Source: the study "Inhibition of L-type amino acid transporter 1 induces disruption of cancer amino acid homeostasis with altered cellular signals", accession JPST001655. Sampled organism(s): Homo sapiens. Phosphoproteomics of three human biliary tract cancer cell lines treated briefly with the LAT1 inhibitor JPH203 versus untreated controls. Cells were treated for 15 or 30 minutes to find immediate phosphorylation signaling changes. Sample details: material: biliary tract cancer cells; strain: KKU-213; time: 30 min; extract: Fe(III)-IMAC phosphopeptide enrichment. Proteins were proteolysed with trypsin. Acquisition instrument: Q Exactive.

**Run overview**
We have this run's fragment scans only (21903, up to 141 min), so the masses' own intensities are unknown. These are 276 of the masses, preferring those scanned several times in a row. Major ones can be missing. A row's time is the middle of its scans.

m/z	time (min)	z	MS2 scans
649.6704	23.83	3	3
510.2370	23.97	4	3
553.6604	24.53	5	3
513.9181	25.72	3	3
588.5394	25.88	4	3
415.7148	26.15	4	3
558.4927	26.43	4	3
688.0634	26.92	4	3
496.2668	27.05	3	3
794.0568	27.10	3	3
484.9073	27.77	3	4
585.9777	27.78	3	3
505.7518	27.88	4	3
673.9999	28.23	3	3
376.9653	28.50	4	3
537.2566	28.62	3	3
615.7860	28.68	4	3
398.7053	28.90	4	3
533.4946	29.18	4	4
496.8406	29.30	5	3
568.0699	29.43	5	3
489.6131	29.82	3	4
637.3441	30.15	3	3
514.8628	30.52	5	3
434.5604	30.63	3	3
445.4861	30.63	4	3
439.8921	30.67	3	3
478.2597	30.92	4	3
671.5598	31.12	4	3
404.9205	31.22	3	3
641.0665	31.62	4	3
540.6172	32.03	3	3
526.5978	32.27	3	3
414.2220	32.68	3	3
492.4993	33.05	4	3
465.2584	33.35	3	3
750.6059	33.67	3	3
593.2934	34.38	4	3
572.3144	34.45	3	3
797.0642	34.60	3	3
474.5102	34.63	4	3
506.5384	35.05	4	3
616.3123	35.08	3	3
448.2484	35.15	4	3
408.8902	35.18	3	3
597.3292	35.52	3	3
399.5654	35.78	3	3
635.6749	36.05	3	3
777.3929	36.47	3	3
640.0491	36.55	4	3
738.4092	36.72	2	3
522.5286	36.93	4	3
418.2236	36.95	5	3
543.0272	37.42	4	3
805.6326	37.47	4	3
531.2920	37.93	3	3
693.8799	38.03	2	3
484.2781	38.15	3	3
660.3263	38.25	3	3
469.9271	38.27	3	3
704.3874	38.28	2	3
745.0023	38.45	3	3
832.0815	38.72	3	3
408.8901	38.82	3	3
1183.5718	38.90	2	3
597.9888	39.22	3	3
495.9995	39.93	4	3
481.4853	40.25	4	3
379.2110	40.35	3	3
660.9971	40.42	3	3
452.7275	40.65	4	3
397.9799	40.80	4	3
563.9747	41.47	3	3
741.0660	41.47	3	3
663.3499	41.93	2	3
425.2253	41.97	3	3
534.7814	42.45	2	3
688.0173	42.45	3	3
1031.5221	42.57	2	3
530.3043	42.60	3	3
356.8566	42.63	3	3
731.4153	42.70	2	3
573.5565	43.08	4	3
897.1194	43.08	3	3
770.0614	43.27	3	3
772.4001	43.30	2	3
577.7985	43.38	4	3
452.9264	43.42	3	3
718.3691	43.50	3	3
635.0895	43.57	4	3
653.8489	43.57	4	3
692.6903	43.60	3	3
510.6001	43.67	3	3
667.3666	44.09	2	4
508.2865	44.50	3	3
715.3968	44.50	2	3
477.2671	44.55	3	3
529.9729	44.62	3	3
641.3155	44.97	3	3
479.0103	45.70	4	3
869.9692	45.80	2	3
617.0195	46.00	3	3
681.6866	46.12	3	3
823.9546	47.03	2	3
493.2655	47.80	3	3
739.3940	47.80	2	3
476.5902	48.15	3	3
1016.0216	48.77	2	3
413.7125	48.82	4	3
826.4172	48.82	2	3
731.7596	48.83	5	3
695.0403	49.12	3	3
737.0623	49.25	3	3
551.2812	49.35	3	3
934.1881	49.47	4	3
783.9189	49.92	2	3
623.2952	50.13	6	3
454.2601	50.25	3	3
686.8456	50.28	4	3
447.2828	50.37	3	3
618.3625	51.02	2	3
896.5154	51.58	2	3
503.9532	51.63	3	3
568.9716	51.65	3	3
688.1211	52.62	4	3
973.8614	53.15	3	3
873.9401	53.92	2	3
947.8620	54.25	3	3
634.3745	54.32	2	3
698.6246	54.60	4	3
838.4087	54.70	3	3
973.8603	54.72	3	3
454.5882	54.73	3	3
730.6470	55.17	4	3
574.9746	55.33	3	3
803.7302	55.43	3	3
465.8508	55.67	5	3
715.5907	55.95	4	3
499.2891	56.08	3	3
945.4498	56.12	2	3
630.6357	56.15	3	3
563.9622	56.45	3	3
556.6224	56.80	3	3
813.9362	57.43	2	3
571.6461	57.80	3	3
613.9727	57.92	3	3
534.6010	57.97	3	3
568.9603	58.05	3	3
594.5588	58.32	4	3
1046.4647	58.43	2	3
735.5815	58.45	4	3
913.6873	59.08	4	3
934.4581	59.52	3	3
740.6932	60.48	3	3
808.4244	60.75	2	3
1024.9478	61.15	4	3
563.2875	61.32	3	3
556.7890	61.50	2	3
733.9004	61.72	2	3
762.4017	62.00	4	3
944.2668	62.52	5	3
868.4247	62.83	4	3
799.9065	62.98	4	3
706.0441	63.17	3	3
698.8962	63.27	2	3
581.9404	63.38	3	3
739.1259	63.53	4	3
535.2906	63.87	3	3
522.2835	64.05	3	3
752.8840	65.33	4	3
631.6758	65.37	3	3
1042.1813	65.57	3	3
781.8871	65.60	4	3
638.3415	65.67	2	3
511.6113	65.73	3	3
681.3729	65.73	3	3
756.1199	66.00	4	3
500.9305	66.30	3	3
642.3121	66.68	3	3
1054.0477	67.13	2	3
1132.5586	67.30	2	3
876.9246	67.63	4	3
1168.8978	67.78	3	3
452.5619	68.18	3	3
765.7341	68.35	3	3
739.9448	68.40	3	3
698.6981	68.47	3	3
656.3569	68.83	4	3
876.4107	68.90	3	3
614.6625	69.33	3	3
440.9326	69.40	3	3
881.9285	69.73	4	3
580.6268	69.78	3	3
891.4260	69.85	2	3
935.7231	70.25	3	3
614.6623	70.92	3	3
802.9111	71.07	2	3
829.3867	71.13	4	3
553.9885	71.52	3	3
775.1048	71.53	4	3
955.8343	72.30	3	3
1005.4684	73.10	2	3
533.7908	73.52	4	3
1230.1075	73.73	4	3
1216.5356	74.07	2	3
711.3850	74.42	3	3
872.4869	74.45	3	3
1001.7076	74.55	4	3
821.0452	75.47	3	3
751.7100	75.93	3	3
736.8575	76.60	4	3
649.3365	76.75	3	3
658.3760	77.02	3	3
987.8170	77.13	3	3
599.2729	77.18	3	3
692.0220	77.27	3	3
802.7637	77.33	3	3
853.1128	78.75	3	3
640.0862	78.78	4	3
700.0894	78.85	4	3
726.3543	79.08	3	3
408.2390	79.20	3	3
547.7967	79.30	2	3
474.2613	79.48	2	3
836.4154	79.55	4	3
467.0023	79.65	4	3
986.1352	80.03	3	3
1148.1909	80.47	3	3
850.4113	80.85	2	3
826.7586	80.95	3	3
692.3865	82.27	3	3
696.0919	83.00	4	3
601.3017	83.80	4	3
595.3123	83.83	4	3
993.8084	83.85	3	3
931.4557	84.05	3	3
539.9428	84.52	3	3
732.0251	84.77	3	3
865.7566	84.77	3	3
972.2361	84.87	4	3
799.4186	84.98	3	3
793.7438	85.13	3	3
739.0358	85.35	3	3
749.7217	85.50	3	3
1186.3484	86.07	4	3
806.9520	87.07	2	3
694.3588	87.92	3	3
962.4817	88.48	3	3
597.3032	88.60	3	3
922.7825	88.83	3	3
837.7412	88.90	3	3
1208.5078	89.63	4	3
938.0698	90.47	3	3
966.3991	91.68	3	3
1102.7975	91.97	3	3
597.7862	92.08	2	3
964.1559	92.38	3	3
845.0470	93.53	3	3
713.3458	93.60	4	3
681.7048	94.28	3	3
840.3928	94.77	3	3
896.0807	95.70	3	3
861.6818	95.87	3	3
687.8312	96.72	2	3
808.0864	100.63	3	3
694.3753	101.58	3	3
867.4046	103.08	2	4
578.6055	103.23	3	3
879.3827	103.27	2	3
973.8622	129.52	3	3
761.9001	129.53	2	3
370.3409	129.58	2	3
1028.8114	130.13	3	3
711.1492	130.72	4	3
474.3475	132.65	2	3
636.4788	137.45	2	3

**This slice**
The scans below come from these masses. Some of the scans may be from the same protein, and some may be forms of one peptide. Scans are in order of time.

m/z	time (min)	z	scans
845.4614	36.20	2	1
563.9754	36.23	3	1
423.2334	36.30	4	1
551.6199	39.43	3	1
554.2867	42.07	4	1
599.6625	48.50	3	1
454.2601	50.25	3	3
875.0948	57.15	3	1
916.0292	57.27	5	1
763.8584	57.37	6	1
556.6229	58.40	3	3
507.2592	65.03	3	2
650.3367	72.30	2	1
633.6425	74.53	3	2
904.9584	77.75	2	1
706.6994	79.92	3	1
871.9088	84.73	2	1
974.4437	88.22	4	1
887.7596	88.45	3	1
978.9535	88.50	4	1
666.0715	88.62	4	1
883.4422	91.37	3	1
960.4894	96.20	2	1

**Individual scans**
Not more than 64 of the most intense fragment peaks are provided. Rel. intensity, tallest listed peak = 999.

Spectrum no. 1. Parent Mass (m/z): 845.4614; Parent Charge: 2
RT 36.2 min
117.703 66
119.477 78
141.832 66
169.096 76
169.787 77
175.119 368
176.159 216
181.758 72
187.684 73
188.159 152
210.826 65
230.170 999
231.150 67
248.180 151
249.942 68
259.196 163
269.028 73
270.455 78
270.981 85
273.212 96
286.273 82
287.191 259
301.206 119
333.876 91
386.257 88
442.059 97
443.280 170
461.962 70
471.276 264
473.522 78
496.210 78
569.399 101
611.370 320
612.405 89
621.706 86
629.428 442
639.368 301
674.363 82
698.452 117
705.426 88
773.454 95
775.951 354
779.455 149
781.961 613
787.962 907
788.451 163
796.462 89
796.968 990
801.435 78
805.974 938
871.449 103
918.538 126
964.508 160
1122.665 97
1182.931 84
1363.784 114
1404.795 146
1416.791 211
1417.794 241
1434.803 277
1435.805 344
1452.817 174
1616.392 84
Top hit: (+229.16)-GPSPAPASS(+79.97)PK(+229.16)R
ID confidence: high
Source protein: Splicing factor, arginine/serine-rich 19 (SCAF1, Q9H7N4)
Peaks accounted for: y1 (175.119) | y3 (629.428) | b1 (287.191) | b3 (471.276) | b5 (639.368) | y3-NH3 (612.405) | y4-H3PO4 (698.452) | a1 (259.196) | a3 (443.280) | a5 (611.370) | parent-H3PO4++ (796.462) | whole tag (230.170)

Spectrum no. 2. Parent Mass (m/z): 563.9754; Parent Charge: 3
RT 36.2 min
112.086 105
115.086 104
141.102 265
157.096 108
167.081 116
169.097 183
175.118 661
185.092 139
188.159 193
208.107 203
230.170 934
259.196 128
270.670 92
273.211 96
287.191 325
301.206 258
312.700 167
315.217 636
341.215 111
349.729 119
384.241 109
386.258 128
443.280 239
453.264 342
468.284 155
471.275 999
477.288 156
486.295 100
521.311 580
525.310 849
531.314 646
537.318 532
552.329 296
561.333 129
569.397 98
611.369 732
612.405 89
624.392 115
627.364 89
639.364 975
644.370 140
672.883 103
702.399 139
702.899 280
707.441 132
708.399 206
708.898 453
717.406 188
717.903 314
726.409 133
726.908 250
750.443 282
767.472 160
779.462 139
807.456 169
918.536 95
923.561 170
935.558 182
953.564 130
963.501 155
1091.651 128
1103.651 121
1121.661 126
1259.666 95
The same neutral mass as scan 1, in a different charge state and at about the same time. The peaks in common include that scan's b1, b3, b5 and y1.
Top hit: (+229.16)-GPSPAPASS(+79.97)PK(+229.16)R
ID confidence: high
Source protein: Splicing factor, arginine/serine-rich 19 (SCAF1, Q9H7N4)
Peaks accounted for: y1 (175.118) | y3++ (315.217) | b1 (287.191) | b2 (384.241) | b3 (471.275) | b5 (639.364) | b7 (807.456) | y3-NH3 (612.405) | y4-H3PO4++ (349.729) | y7-H3PO4 (953.564) | y7-H3PO4++ (477.288) | y9-H3PO4 (1121.661) | y9-H3PO4++ (561.333) | b3-H2O (453.264) | b9-H3PO4 (963.501) | a1 (259.196) | a3 (443.280) | a5 (611.369) | a7 (779.462) | parent-H3PO4+++ (531.314) | imm. R-NH3 (112.086) | whole tag (230.170)

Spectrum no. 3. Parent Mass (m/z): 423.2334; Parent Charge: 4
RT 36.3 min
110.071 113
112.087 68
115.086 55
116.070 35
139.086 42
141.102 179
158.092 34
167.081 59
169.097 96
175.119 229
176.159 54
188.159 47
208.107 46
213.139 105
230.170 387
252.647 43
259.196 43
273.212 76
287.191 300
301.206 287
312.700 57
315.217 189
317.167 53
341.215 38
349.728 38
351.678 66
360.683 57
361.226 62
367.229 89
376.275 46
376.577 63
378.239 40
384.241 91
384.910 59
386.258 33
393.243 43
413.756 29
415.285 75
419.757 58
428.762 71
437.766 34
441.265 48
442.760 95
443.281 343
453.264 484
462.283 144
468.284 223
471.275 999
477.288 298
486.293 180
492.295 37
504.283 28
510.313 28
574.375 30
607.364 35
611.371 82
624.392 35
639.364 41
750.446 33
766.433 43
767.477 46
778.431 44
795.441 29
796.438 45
The same neutral mass as scan 2, at another charge and at about the same time. Shared peaks include scan 2's b1, b2, b3, b5, y1 and y3++.
Top hit: (+229.16)-GPSPAPASS(+79.97)PK(+229.16)R
ID confidence: very high
Source protein: Splicing factor, arginine/serine-rich 19 (SCAF1, Q9H7N4)
Peaks accounted for: y1 (175.119) | y3++ (315.217) | b1 (287.191) | b2 (384.241) | b3 (471.275) | b5 (639.364) | y1-NH3 (158.092) | y4-H3PO4++ (349.728) | y5-H3PO4++ (393.243) | y6-H3PO4++ (428.762) | y7-H3PO4++ (477.288) | b3-H2O (453.264) | a1 (259.196) | a3 (443.281) | a5 (611.371) | internal PA-CO (141.102) | internal PA (169.097) | imm. R-NH3 (112.087) | whole tag (230.170)

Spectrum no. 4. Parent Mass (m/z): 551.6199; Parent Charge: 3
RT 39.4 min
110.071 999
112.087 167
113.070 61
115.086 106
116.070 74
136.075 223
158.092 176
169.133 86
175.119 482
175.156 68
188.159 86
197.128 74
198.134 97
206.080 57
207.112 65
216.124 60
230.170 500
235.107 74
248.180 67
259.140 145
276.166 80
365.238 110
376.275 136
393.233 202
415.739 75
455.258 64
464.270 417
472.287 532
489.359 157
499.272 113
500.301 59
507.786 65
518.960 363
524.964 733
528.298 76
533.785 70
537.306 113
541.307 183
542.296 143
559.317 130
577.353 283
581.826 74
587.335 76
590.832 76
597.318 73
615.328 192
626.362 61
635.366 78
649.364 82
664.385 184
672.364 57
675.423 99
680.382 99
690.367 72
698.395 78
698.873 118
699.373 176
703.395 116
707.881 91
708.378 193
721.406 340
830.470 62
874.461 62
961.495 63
Top hit: (+229.16)-YALSGHRS(+79.97)PVTR
ID confidence: very high
Source protein: Platelet-activating factor acetylhydrolase IB subunit beta (PAFAH1B1, P43034)
Peaks accounted for: y1 (175.119) | y2 (276.166) | y4 (472.287) | b1 (393.233) | b2 (464.270) | b3 (577.353) | b4 (664.385) | b5 (721.406) | b7++ (507.786) | y1-NH3 (158.092) | y2-NH3 (259.140) | y4-NH3 (455.258) | y5-H3PO4 (541.307) | y11-H3PO4++ (581.826) | b5-H2O (703.395) | b7-NH3++ (499.272) | b8-H3PO4++ (542.296) | a1 (365.238) | parent-H3PO4+++ (518.960) | internal PV-CO (169.133) | internal PV (197.128) | imm. H (110.071) | imm. R-NH3 (112.087) | imm. Y (136.075) | whole tag (230.170)

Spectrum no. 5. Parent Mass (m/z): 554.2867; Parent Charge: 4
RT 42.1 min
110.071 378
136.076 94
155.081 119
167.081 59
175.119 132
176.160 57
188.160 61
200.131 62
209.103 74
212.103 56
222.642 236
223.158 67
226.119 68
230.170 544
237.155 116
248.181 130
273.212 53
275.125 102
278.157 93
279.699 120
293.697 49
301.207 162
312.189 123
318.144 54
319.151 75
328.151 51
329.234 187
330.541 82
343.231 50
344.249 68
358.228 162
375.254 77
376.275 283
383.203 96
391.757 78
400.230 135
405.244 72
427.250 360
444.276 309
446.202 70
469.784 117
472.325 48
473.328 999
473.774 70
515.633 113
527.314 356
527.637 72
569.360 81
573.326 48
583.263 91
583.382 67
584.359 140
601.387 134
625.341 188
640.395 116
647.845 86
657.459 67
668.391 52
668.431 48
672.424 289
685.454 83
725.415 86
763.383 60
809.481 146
Top hit: (+229.16)-AGS(+79.97)QLGPGYQHHAQPK(+229.16)
ID confidence: very high
Source protein: Kinesin-like protein KIF23 (KIF23, Q02241)
Peaks accounted for: y1 (376.275) | y2 (473.328) | y3 (601.387) | y4 (672.424) | y5 (809.481) | y5++ (405.244) | y6++ (473.774) | y9++ (647.845) | b1 (301.207) | b2 (358.228) | y3-NH3 (584.359) | b3-H3PO4 (427.250) | b5-H3PO4 (668.391) | b6-H3PO4 (725.415) | a1 (273.212) | internal GP (155.081) | internal HA (209.103) | internal GPG (212.103) | internal QP (226.119) | internal HH (275.125) | internal PGY (318.144) | internal PGYQ (446.202) | internal PGYQH (583.263) | imm. H (110.071) | imm. Y (136.076) | whole tag (230.170)

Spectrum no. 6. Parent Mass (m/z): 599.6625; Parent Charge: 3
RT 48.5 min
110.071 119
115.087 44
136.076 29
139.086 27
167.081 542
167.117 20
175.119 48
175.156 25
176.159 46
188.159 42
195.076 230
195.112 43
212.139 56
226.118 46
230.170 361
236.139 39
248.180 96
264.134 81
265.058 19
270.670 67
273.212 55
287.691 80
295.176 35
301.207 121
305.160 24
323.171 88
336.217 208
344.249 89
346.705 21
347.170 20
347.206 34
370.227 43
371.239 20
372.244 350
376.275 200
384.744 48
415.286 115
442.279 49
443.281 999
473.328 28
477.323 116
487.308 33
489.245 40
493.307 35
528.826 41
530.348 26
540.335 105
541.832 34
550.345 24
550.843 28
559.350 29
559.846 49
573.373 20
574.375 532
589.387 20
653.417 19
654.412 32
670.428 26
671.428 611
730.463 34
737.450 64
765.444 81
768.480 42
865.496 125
Top hit: (+229.16)-AAAPPQPS(+79.97)PPPTK(+229.16)
ID confidence: very high
Source protein: Transcription initiation factor TFIID subunit 6 (TAF6, P49848)
Peaks accounted for: y1 (376.275) | y2 (477.323) | y3 (574.375) | y3++ (287.691) | y4 (671.428) | y4++ (336.217) | y5 (768.480) | y5++ (384.744) | b1 (301.207) | b2 (372.244) | b3 (443.281) | b4 (540.335) | b6 (765.444) | y4-H2O (653.417) | a1 (273.212) | a2 (344.249) | a3 (415.286) | a6 (737.450) | internal PP-CO (167.117) | internal PP (195.112) | internal PQ (226.118) | internal PS(+79.97) (265.058) | internal PPQ (323.171) | whole tag (230.170)

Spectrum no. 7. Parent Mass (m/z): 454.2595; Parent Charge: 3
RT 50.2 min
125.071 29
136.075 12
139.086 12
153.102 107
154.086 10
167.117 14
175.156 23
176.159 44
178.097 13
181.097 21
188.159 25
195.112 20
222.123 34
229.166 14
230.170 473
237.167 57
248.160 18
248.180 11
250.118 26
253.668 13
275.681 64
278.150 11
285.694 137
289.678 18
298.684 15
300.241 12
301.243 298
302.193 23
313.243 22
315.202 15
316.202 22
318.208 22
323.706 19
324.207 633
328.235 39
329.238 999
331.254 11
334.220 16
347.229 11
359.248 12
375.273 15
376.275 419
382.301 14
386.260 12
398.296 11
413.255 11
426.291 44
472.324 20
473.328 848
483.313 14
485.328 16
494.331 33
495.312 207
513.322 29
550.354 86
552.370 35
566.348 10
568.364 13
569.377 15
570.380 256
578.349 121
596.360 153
Top hit: (+229.16)-VPST(+79.97)PPPK(+229.16)
ID confidence: moderate
Lower-ranked matches: (+229.16)-VPS(+79.97)TPPPK(+229.16) [very low]
Source protein: Splicing factor, arginine/serine-rich 19 (SCAF1, Q9H7N4)
Fragments explained for the leading candidate: y1 (376.275) | y2 (473.328) | y2++ (237.167) | y3 (570.380) | y3++ (285.694) | y4++ (334.220) | b1 (329.238) | b2 (426.291) | b3 (513.322) | y1-NH3 (359.248) | y3-H2O (552.370) | b3-H2O (495.312) | b4-H3PO4 (596.360) | a1 (301.243) | a2 (398.296) | a3 (485.328) | internal PP-CO (167.117) | internal PP (195.112) | whole tag (230.170)

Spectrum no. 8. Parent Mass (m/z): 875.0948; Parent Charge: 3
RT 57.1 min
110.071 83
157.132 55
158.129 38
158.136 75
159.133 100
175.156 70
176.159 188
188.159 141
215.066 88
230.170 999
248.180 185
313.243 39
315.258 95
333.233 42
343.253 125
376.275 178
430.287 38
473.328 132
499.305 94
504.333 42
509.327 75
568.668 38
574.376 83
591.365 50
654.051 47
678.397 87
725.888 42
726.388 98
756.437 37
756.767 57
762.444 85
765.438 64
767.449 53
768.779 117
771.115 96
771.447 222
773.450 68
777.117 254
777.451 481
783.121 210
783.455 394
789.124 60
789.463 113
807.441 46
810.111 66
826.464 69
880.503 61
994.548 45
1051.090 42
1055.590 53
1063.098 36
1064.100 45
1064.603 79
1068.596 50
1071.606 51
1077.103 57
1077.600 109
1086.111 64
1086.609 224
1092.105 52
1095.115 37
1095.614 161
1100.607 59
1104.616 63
Top hit: (+229.16)-LSS(+79.97)LRASTS(+79.97)K(+229.16)S(+79.97)ESSQK(+229.16)
ID confidence: very low
Lower-ranked matches: (+229.16)-LSS(+79.97)LRAS(+79.97)TSK(+229.16)S(+79.97)ESSQK(+229.16) [very low]; (+229.16)-LSS(+79.97)LRAS(+79.97)TS(+79.97)K(+229.16)SESSQK(+229.16) [very low]; (+229.16)-LSS(+79.97)LRAST(+79.97)SK(+229.16)S(+79.97)ESSQK(+229.16) [very low]
Source protein: Small ribosomal subunit protein eS6 (RPS6, P62753), if the peptide is right
Fragments explained for the leading candidate: y1 (376.275) | y2 (504.333) | y3 (591.365) | y4 (678.397) | y5 (807.441) | b1 (343.253) | b2 (430.287) | b3-H3PO4 (499.305) | a1 (315.258) | whole tag (230.170)

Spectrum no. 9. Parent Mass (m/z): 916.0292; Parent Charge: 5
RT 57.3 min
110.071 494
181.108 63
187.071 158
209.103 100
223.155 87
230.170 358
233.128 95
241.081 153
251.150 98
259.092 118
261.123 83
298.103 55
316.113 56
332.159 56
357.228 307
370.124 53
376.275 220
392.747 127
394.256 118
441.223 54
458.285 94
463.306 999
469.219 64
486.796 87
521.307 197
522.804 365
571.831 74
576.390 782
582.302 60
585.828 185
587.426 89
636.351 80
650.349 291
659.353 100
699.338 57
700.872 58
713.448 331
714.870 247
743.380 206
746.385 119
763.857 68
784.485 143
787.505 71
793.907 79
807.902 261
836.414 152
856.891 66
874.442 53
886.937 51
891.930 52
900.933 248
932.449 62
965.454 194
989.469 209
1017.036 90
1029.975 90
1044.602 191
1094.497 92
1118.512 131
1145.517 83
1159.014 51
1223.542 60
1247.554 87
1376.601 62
Top hit: (+229.16)-K(+229.16)AEQGS(+79.97)EEEGEGEEEEEEGGESK(+229.16)ADDPYAHLSK(+229.16)
ID confidence: very high
Source protein: ATP-binding cassette sub-family F member 1 (ABCF1, Q8NE71)
Peaks accounted for: y1 (376.275) | y2 (463.306) | y3 (576.390) | y4 (713.448) | y4++ (357.228) | y5 (784.485) | y5++ (392.747) | y7 (1044.602) | y7++ (522.804) | y14+++ (659.353) | y15++ (1017.036) | b1 (587.426) | b3 (787.505) | b3++ (394.256) | b4++ (458.285) | b5++ (486.796) | b8++ (699.338) | b9++ (763.857) | b11++ (856.891) | y2-H2O++ (223.155) | b6-H3PO4++ (521.307) | b7-H3PO4++ (585.828) | b8-H3PO4++ (650.349) | b9-H3PO4++ (714.870) | b10-H3PO4++ (743.380) | b11-H3PO4++ (807.902) | b12-H3PO4++ (836.414) | b13-H3PO4++ (900.933) | b14-H3PO4++ (965.454) | b15-H3PO4++ (1029.975) | b16-H3PO4++ (1094.497) | b17-H3PO4++ (1159.014) | b18-H3PO4++ (1223.542) | internal AH-CO (181.108) | internal EG (187.071) | internal AH (209.103) | internal PY-CO (233.128) | internal EE-H2O (241.081) | internal HL (251.150) | internal EE (259.092) | internal PY (261.123) | internal EEG-H2O (298.103) | internal EEG (316.113) | internal PYA (332.159) | internal PYAH (469.219) | internal PYAHL (582.302) | imm. H (110.071) | whole tag (230.170)

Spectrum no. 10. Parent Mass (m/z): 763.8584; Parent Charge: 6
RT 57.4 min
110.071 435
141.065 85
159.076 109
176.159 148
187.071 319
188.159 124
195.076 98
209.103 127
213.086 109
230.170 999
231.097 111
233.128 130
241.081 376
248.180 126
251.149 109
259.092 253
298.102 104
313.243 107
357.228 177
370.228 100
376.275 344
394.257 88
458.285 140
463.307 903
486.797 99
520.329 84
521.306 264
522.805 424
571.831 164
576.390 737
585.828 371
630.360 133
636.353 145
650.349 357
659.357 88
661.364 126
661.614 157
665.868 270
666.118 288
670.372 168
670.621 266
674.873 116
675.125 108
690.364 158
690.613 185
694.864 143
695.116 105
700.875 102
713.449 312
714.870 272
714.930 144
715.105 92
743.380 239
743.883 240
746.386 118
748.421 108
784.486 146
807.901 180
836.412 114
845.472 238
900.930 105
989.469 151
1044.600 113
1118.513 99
Top hit: (+229.16)-K(+229.16)AEQGS(+79.97)EEEGEGEEEEEEGGESK(+229.16)ADDPYAHLSK(+229.16) via the M+2 peak
ID confidence: very high
Source protein: ATP-binding cassette sub-family F member 1 (ABCF1, Q8NE71)
Peaks accounted for: y1 (376.275) | y2 (463.307) | y3 (576.390) | y4 (713.449) | y4++ (357.228) | y5 (784.486) | y7 (1044.600) | y7++ (522.805) | y14+++ (659.357) | b3++ (394.257) | b4++ (458.285) | b5++ (486.797) | b6-H3PO4++ (521.306) | b7-H3PO4++ (585.828) | b8-H3PO4++ (650.349) | b9-H3PO4++ (714.870) | b10-H3PO4++ (743.380) | b11-H3PO4++ (807.901) | b12-H3PO4++ (836.412) | b13-H3PO4++ (900.930) | internal EG-CO (159.076) | internal EG (187.071) | internal AH (209.103) | internal DP (213.086) | internal EE-CO (231.097) | internal EE-H2O (241.081) | internal HL (251.149) | internal EE (259.092) | imm. H (110.071) | whole tag (230.170) | b10-H3PO4++ iso1 (743.883)

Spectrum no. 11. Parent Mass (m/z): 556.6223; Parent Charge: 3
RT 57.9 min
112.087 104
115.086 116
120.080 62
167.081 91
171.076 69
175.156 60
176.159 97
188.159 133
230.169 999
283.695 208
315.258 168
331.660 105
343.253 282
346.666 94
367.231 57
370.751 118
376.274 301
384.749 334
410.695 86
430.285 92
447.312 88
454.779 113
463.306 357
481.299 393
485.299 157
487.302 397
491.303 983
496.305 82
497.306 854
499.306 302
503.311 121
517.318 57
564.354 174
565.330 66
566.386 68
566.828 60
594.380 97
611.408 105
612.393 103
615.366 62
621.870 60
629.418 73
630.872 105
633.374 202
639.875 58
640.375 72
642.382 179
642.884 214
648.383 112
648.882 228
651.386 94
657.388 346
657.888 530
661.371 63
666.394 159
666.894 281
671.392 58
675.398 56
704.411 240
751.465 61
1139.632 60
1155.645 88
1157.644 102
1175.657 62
Top hit: (+229.16)-LSS(+79.97)LRAS(+79.97)TSK(+229.16)
ID confidence: high
Source protein: Small ribosomal subunit protein eS6 (RPS6, P62753)
Peaks accounted for: y1 (376.274) | y2 (463.306) | y3 (564.354) | b1 (343.253) | b2 (430.285) | y4-H3PO4 (633.374) | y5-H3PO4 (704.411) | y7-H3PO4++ (487.302) | b3-H3PO4 (499.306) | b4-H3PO4 (612.393) | b5-H3PO4++ (384.749) | a1 (315.258) | imm. R-NH3 (112.087) | whole tag (230.169)

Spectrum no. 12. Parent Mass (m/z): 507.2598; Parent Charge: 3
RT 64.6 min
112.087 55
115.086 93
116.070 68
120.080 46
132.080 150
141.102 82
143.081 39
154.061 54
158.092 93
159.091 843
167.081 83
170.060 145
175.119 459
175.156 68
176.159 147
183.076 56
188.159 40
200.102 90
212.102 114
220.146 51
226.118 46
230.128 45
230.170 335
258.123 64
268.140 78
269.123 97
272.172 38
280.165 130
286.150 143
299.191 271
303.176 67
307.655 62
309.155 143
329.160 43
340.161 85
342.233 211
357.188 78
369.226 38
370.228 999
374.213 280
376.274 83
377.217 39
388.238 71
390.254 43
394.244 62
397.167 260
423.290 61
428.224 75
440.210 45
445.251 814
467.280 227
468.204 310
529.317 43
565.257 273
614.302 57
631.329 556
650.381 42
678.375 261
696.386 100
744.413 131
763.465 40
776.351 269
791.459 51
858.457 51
Top hit: (+229.16)-S(+79.97)APPNLWAAQR
ID confidence: very high
Source protein: Bcl2-associated agonist of cell death (BAD, Q92934)
Peaks accounted for: y1 (175.119) | y2 (303.176) | y3 (374.213) | y4 (445.251) | y5 (631.329) | y6 (744.413) | y7 (858.457) | b1 (397.167) | b2 (468.204) | b3 (565.257) | b5 (776.351) | y1-NH3 (158.092) | y2-NH3 (286.150) | y3-NH3 (357.188) | y4-NH3 (428.224) | y5-NH3 (614.302) | y5-NH3++ (307.655) | b2-H3PO4 (370.228) | b3-H3PO4 (467.280) | b5-H3PO4 (678.375) | b6-H3PO4 (791.459) | a2 (440.210) | internal AA-CO (115.086) | internal AA (143.081) | internal AQ (200.102) | internal PN (212.102) | internal WA-CO (230.128) | internal WA (258.123) | internal PPN (309.155) | internal WAA (329.160) | imm. R-NH3 (112.087) | imm. W (159.091) | whole tag (230.170)

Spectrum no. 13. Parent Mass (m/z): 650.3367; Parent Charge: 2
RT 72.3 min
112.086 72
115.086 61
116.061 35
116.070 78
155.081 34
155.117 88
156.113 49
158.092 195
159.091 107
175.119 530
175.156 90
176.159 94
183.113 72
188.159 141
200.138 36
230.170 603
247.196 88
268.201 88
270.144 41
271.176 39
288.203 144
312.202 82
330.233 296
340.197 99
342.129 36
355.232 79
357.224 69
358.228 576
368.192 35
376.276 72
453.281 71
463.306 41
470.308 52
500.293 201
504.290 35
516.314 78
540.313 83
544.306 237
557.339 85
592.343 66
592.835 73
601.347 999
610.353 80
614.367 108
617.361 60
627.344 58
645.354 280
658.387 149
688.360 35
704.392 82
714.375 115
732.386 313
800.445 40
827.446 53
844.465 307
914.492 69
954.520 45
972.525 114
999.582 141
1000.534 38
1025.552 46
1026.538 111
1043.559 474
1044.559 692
Top hit: (+229.16)-QWTSLS(+79.97)LR
ID confidence: very high
Source protein: LIM domain and actin-binding protein 1 (LIMA1, Q9UHB6)
Peaks accounted for: y1 (175.119) | y2 (288.203) | b1 (358.228) | b2 (544.306) | b3 (645.354) | b4 (732.386) | y1-NH3 (158.092) | y2-NH3 (271.176) | y3-H3PO4 (357.224) | y4-H3PO4 (470.308) | y5-H3PO4 (557.339) | y6-H3PO4 (658.387) | y7-H3PO4 (844.465) | b3-H2O (627.344) | b4-H2O (714.375) | b6-H3PO4 (914.492) | a1 (330.233) | a2 (516.314) | a3 (617.361) | a4 (704.392) | parent-H3PO4++ (601.347) | imm. R-NH3 (112.086) | imm. W (159.091) | whole tag (230.170)

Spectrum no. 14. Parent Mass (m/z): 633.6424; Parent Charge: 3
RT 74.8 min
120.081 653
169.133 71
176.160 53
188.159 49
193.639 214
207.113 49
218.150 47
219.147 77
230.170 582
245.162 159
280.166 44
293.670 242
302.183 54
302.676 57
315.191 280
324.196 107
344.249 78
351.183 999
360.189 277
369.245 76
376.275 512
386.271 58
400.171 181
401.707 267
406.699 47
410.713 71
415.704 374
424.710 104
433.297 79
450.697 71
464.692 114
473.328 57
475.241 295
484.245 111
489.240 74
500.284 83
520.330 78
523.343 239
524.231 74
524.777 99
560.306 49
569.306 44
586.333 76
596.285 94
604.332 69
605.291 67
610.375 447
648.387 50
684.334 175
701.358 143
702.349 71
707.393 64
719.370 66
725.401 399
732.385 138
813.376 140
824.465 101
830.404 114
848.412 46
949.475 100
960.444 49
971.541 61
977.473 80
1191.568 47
Top hit: (+229.16)-RMS(+79.97)DEFVDSFK(+229.16)
ID confidence: very high
Source protein: Bcl2-associated agonist of cell death (BAD, Q92934)
Peaks accounted for: y1 (376.275) | y2 (523.343) | y3 (610.375) | y4 (725.401) | y5 (824.465) | y6 (971.541) | b1 (386.271) | b1++ (193.639) | b4++ (400.171) | b5++ (464.692) | y4-H2O (707.393) | b2-NH3 (500.284) | b3-H3PO4 (586.333) | b3-H3PO4++ (293.670) | b4-H3PO4 (701.358) | b4-H3PO4++ (351.183) | b5-H3PO4 (830.404) | b5-H3PO4++ (415.704) | b6-H3PO4 (977.473) | b6-H3PO4++ (489.240) | b8-H3PO4 (1191.568) | b8-H3PO4++ (596.285) | imm. F (120.081) | whole tag (230.170)

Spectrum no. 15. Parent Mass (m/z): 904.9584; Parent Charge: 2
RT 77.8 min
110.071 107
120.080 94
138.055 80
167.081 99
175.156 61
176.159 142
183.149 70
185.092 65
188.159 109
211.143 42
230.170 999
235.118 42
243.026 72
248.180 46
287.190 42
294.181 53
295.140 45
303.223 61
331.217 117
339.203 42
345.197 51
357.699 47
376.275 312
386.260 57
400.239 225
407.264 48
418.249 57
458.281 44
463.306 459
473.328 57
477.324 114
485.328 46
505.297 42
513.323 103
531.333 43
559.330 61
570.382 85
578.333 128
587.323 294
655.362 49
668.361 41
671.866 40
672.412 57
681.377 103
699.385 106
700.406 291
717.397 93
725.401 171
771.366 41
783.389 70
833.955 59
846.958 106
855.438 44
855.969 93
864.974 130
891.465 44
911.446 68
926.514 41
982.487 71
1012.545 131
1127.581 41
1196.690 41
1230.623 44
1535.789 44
Top hit: (+229.16)-TSLADS(+79.97)SIFDSK(+229.16)
ID confidence: low
Lower-ranked matches: (+229.16)-TS(+79.97)LADSSIFDSK(+229.16) [very low]; (+229.16)-TSLADSS(+79.97)IFDSK(+229.16) [very low]
Source protein: Protein ECT2 (ECT2, Q9H8V3)
Fragments explained for the leading candidate: y1 (376.275) | y2 (463.306) | y3 (578.333) | y4 (725.401) | b1 (331.217) | b2 (418.249) | b3 (531.333) | b5 (717.397) | b2-H2O (400.239) | b3-H2O (513.323) | b5-H2O (699.385) | a1 (303.223) | parent-H3PO4++ (855.969) | imm. F (120.080) | whole tag (230.170)

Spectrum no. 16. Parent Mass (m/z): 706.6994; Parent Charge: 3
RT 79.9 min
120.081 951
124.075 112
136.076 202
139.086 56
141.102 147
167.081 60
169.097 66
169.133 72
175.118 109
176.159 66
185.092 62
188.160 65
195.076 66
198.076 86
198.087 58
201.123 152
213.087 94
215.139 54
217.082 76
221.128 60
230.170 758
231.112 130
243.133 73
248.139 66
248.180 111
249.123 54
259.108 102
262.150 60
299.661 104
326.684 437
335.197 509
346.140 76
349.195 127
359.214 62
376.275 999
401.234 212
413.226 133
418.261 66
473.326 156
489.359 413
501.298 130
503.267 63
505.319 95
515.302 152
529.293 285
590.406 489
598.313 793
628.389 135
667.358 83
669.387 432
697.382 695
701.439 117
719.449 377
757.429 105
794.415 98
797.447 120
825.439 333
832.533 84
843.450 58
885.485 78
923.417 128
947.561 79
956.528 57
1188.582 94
Top hit: (+229.16)-GGGQS(+79.97)VQFTDIETLK(+229.16)
ID confidence: very high
Source protein: Kinesin-like protein KIF23 (KIF23, Q02241)
Peaks accounted for: y1 (376.275) | y2 (489.359) | y3 (590.406) | y4 (719.449) | y5 (832.533) | y6 (947.561) | b3 (401.234) | b4 (529.293) | b7 (923.417) | y4-H2O (701.439) | b5-H3PO4 (598.313) | b6-H3PO4 (697.382) | b7-H3PO4 (825.439) | b10-H3PO4 (1188.582) | a4 (501.298) | internal TL (215.139) | internal TD (217.082) | internal FT-CO (221.128) | internal FT-H2O (231.112) | internal IE (243.133) | internal FT (249.123) | imm. F (120.081) | whole tag (230.170)

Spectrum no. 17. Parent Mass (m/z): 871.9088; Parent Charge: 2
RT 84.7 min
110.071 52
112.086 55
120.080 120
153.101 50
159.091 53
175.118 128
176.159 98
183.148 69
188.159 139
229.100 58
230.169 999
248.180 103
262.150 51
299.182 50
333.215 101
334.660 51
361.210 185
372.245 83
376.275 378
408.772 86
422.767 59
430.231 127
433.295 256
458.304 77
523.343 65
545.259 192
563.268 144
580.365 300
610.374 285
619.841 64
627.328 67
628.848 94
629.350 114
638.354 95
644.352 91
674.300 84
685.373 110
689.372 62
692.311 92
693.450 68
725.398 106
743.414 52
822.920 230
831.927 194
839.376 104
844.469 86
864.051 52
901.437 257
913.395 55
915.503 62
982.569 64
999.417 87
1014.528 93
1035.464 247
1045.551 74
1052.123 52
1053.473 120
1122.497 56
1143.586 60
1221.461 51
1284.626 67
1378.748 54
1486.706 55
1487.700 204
Compared with scan 14, the neutral mass is about 156.10 Da lighter. Recurring here: that scan's y1, y2, y3 and y4.
Top hit: (+229.16)-MS(+79.97)DEFVDSFK(+229.16)
ID confidence: high
Source protein: Bcl2-associated agonist of cell death (BAD, Q92934)
Peaks accounted for: y1 (376.275) | y2 (523.343) | y3 (610.374) | y4 (725.398) | b1 (361.210) | y9-H3PO4 (1284.626) | b2-H3PO4 (430.231) | b3-H3PO4 (545.259) | b4-H3PO4 (674.300) | b7-H3PO4 (1035.464) | b8-H3PO4 (1122.497) | a1 (333.215) | parent-H3PO4++ (822.920) | imm. F (120.080) | whole tag (230.169)

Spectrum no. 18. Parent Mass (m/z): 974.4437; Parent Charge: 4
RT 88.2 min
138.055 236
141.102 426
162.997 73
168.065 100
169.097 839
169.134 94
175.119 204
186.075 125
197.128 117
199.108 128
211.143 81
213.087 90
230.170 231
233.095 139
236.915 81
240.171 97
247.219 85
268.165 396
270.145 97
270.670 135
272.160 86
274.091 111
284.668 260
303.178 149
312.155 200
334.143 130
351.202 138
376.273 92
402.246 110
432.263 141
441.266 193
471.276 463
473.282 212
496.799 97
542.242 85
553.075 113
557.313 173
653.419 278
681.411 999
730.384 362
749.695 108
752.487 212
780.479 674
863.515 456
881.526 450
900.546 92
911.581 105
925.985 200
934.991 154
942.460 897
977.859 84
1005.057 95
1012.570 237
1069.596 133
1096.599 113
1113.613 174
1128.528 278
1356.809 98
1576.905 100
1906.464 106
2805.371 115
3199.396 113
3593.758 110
Top hit: (+229.16)-GPSPLVTMTPAVPAVT(+79.97)PVDEES(+79.97)SDGEPDQEAVQR
ID confidence: very low
Lower-ranked matches: (+229.16)-GPSPLVTMTPAVPAVT(+79.97)PVDEESS(+79.97)DGEPDQEAVQR [very low]; (+229.16)-GPSPLVTMTPAVPAVTPVDEES(+79.97)S(+79.97)DGEPDQEAVQR [very low]
Source protein: Isoform 4 of Serine/threonine-protein kinase SIK3 (SIK3, Q9Y2K2-8)
Fragments explained for the leading candidate: y1 (175.119) | y2 (303.178) | y3 (402.246) | y4 (473.282) | y6 (730.384) | y8 (942.460) | y10 (1128.528) | b3 (471.276) | b5 (681.411) | b6 (780.479) | b7 (881.526) | b8 (1012.570) | b9 (1113.613) | b7-H2O (863.515) | a5 (653.419) | a6 (752.487) | internal PA-CO (141.102) | internal PA (169.097) | internal VP-CO (169.134) | internal VP (197.128) | internal TP (199.108) | internal PL (211.143) | internal PD (213.087) | internal TM (233.095) | internal PAV (268.165) | internal TPA (270.145) | internal PVD (312.155) | internal TMT (334.143) | whole tag (230.170)

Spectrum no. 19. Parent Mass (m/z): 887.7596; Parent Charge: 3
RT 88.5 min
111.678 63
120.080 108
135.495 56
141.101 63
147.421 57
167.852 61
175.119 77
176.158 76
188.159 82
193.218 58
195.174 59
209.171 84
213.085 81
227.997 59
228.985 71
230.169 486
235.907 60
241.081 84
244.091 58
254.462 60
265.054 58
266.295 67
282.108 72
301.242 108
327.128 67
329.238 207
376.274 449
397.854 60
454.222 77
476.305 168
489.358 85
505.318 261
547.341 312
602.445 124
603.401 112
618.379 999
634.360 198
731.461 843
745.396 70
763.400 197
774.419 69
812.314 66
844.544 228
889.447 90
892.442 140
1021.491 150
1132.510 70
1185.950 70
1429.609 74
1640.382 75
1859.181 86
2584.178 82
Top hit: (+229.16)-VFAALIQDQS(+79.97)EEEEEEEK(+229.16)
ID confidence: very high
Source protein: ATP-binding cassette sub-family F member 1 (ABCF1, Q8NE71)
Peaks accounted for: y1 (376.274) | y2 (505.318) | y3 (634.360) | y4 (763.400) | y5 (892.442) | y6 (1021.491) | b1 (329.238) | b2 (476.305) | b3 (547.341) | b4 (618.379) | b5 (731.461) | b6 (844.544) | y4-H2O (745.396) | y7-H2O (1132.510) | a1 (301.242) | internal QD (244.091) | imm. F (120.080) | whole tag (230.169)

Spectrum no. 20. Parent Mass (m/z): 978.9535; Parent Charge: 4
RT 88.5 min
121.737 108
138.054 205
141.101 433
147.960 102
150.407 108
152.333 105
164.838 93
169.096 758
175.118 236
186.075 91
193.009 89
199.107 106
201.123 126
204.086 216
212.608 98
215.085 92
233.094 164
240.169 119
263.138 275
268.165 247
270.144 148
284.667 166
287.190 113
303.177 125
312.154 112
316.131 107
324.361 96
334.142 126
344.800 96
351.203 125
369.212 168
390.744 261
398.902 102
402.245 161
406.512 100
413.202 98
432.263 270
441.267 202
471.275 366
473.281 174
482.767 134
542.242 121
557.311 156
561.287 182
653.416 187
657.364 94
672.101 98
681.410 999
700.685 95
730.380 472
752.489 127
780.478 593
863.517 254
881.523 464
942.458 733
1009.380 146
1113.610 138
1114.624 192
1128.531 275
Top hit: (+229.16)-GPSPLVTM(+15.99)T(+79.97)PAVPAVT(+79.97)PVDEESSDGEPDQEAVQR via the M+2 peak
ID confidence: low
Lower-ranked matches: (+229.16)-GPSPLVTM(+15.99)T(+79.97)PAVPAVTPVDEESS(+79.97)DGEPDQEAVQR via the M+2 peak [very low]; (+229.16)-GPSPLVTM(+15.99)T(+79.97)PAVPAVTPVDEES(+79.97)SDGEPDQEAVQR via the M+2 peak [very low]
Source protein: Isoform 4 of Serine/threonine-protein kinase SIK3 (SIK3, Q9Y2K2-8), if the peptide is right
Fragments explained for the leading candidate: y1 (175.118) | y2 (303.177) | y3 (402.245) | y4 (473.281) | y6 (730.380) | y8 (942.458) | y10 (1128.531) | b1 (287.190) | b3 (471.275) | b5 (681.410) | b6 (780.478) | b7 (881.523) | b7-H2O (863.517) | a5 (653.416) | internal PA-CO (141.101) | internal PA (169.096) | internal VT (201.123) | internal PAV (268.165) | internal PVD (312.154)

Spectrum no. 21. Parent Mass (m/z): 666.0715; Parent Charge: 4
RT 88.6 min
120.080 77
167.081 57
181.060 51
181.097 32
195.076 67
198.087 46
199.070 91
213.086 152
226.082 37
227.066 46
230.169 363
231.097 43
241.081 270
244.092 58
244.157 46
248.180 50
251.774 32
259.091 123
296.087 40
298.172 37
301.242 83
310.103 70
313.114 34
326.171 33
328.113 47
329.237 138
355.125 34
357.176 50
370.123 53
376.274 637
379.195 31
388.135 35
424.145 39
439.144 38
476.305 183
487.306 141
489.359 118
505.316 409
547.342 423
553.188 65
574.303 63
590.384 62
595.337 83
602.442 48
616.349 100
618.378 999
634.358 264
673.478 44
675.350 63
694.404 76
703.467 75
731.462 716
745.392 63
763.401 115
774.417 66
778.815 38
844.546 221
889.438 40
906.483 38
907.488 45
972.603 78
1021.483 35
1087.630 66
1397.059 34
Same neutral mass as scan 19, at another charge and at about the same time. Recurring here: scan 19's b4, b5, b6, y1, y2, y3, y4 and y6.
Top hit: (+229.16)-VFAALIQDQS(+79.97)EEEEEEEK(+229.16)
ID confidence: very high
Source protein: ATP-binding cassette sub-family F member 1 (ABCF1, Q8NE71)
Peaks accounted for: y1 (376.274) | y2 (505.316) | y3 (634.358) | y4 (763.401) | y6 (1021.483) | b1 (329.237) | b2 (476.305) | b3 (547.342) | b4 (618.378) | b5 (731.462) | b6 (844.546) | b7 (972.603) | b8 (1087.630) | y2-H2O (487.306) | y2-H2O++ (244.157) | y3-H2O (616.349) | y4-H2O (745.392) | y10-H2O++ (778.815) | a1 (301.242) | a4 (590.384) | a5 (703.467) | internal EE-CO (231.097) | internal EE-H2O (241.081) | internal QD (244.092) | internal EE (259.091) | internal IQD (357.176) | internal EEE-H2O (370.123) | internal EEE (388.135) | imm. F (120.080) | whole tag (230.169)

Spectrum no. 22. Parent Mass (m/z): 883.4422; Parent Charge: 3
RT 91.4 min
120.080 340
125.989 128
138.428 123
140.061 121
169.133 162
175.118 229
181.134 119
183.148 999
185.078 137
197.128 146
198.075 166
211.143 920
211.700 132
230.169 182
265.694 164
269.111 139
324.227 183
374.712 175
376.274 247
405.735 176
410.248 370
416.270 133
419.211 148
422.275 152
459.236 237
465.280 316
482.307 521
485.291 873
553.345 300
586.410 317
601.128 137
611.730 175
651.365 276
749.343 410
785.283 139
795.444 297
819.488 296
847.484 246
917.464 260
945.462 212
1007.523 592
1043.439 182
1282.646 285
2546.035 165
Top hit: (+229.16)-SVS(+79.97)PS(+79.97)PVPLLFQPDQNAPPIR
ID confidence: very high
Source protein: a variant or close relative of Kinesin-like protein KIF23 (KIF23, Q02241)
Peaks accounted for: y1 (175.118) | y4 (482.307) | y5 (553.345) | y7 (795.444) | y9 (1007.523) | y11 (1282.646) | b2 (416.270) | b7 (1043.439) | y4-NH3 (465.280) | b3-H3PO4 (485.291) | b5-H3PO4 (749.343) | b7-H3PO4 (945.462) | internal PLL (324.227) | imm. F (120.080) | whole tag (230.169)

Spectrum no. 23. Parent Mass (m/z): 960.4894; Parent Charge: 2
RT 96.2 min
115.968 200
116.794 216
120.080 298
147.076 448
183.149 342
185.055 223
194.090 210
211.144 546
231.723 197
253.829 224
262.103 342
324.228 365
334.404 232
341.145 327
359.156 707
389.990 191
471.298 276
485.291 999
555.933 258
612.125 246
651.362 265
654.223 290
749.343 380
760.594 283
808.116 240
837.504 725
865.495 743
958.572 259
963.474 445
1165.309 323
Top hit: (+229.16)-SVS(+79.97)PSPVPLLFQPDQ
ID confidence: moderate
Source protein: a variant or close relative of Kinesin-like protein KIF23 (KIF23, Q02241), if the peptide is right
Peaks accounted for: y1 (147.076) | y2 (262.103) | y3 (359.156) | b7 (963.474) | y3-H2O (341.145) | b3-H3PO4 (485.291) | b5-H2O (749.343) | b7-H3PO4 (865.495) | internal PL-CO (183.149) | internal PL (211.144) | internal PLL (324.228) | internal PLLF (471.298) | imm. F (120.080)

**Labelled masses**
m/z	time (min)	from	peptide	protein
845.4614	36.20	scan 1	(+229.16)-GPSPAPASS(+79.97)PK(+229.16)R	SCAF1
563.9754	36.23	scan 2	(+229.16)-GPSPAPASS(+79.97)PK(+229.16)R	SCAF1
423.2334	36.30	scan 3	(+229.16)-GPSPAPASS(+79.97)PK(+229.16)R	SCAF1
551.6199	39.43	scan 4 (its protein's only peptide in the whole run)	(+229.16)-YALSGHRS(+79.97)PVTR	PAFAH1B1 (rests on one peptide)
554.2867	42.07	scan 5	(+229.16)-AGS(+79.97)QLGPGYQHHAQPK(+229.16)	KIF23
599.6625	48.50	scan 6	(+229.16)-AAAPPQPS(+79.97)PPPTK(+229.16)	TAF6
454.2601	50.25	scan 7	(+229.16)-VPST(+79.97)PPPK(+229.16) (site uncertain)	SCAF1
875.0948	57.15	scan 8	(+229.16)-LSS(+79.97)LRASTS(+79.97)K(+229.16)S(+79.97)ESSQK(+229.16) (only a guess)	RPS6, if the peptide is right
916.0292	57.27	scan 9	(+229.16)-K(+229.16)AEQGS(+79.97)EEEGEGEEEEEEGGESK(+229.16)ADDPYAHLSK(+229.16)	ABCF1
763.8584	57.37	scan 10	(+229.16)-K(+229.16)AEQGS(+79.97)EEEGEGEEEEEEGGESK(+229.16)ADDPYAHLSK(+229.16) via the M+2 peak	ABCF1
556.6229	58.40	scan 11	(+229.16)-LSS(+79.97)LRAS(+79.97)TSK(+229.16)	RPS6
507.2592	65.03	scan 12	(+229.16)-S(+79.97)APPNLWAAQR	BAD
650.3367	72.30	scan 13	(+229.16)-QWTSLS(+79.97)LR	LIMA1
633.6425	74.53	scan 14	(+229.16)-RMS(+79.97)DEFVDSFK(+229.16)	BAD
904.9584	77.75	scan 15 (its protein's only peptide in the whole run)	(+229.16)-TSLADS(+79.97)SIFDSK(+229.16) (site uncertain)	ECT2 (rests on one peptide)
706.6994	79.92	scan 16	(+229.16)-GGGQS(+79.97)VQFTDIETLK(+229.16)	KIF23
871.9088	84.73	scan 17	(+229.16)-MS(+79.97)DEFVDSFK(+229.16)	BAD
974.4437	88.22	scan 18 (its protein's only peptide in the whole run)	(+229.16)-GPSPLVTMTPAVPAVT(+79.97)PVDEES(+79.97)SDGEPDQEAVQR (site uncertain)	SIK3 (rests on one peptide)
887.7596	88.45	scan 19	(+229.16)-VFAALIQDQS(+79.97)EEEEEEEK(+229.16)	ABCF1
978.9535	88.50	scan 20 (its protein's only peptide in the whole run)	(+229.16)-GPSPLVTM(+15.99)T(+79.97)PAVPAVT(+79.97)PVDEESSDGEPDQEAVQR via the M+2 peak (uncertain)	SIK3, if the peptide is right (rests on one peptide)
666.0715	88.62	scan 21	(+229.16)-VFAALIQDQS(+79.97)EEEEEEEK(+229.16)	ABCF1
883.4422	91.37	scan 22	(+229.16)-SVS(+79.97)PS(+79.97)PVPLLFQPDQNAPPIR	a variant or close relative of KIF23
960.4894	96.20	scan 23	(+229.16)-SVS(+79.97)PSPVPLLFQPDQ (uncertain)	a variant or close relative of KIF23, if the peptide is right

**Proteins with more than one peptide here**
- Scans 1, 2, 3 and 7: 2 peptides of Splicing factor, arginine/serine-rich 19 (SCAF1, Q9H7N4). These scans cover residues 717-728 and 973-980 of its 1312 residues.
- Scans 5, 16 and 22: 3 peptides of Kinesin-like protein KIF23 (KIF23, Q02241) or of its close relatives. Scan 23 may belong here too.
- Scans 9, 10, 19 and 21: 2 peptides of ATP-binding cassette sub-family F member 1 (ABCF1, Q8NE71). These scans cover residues 131-148 and 223-255 of its 845 residues.
- Scans 12, 14 and 17: 3 peptides of Bcl2-associated agonist of cell death (BAD, Q92934). These scans cover residues 99-109 and 116-126 of its 168 residues.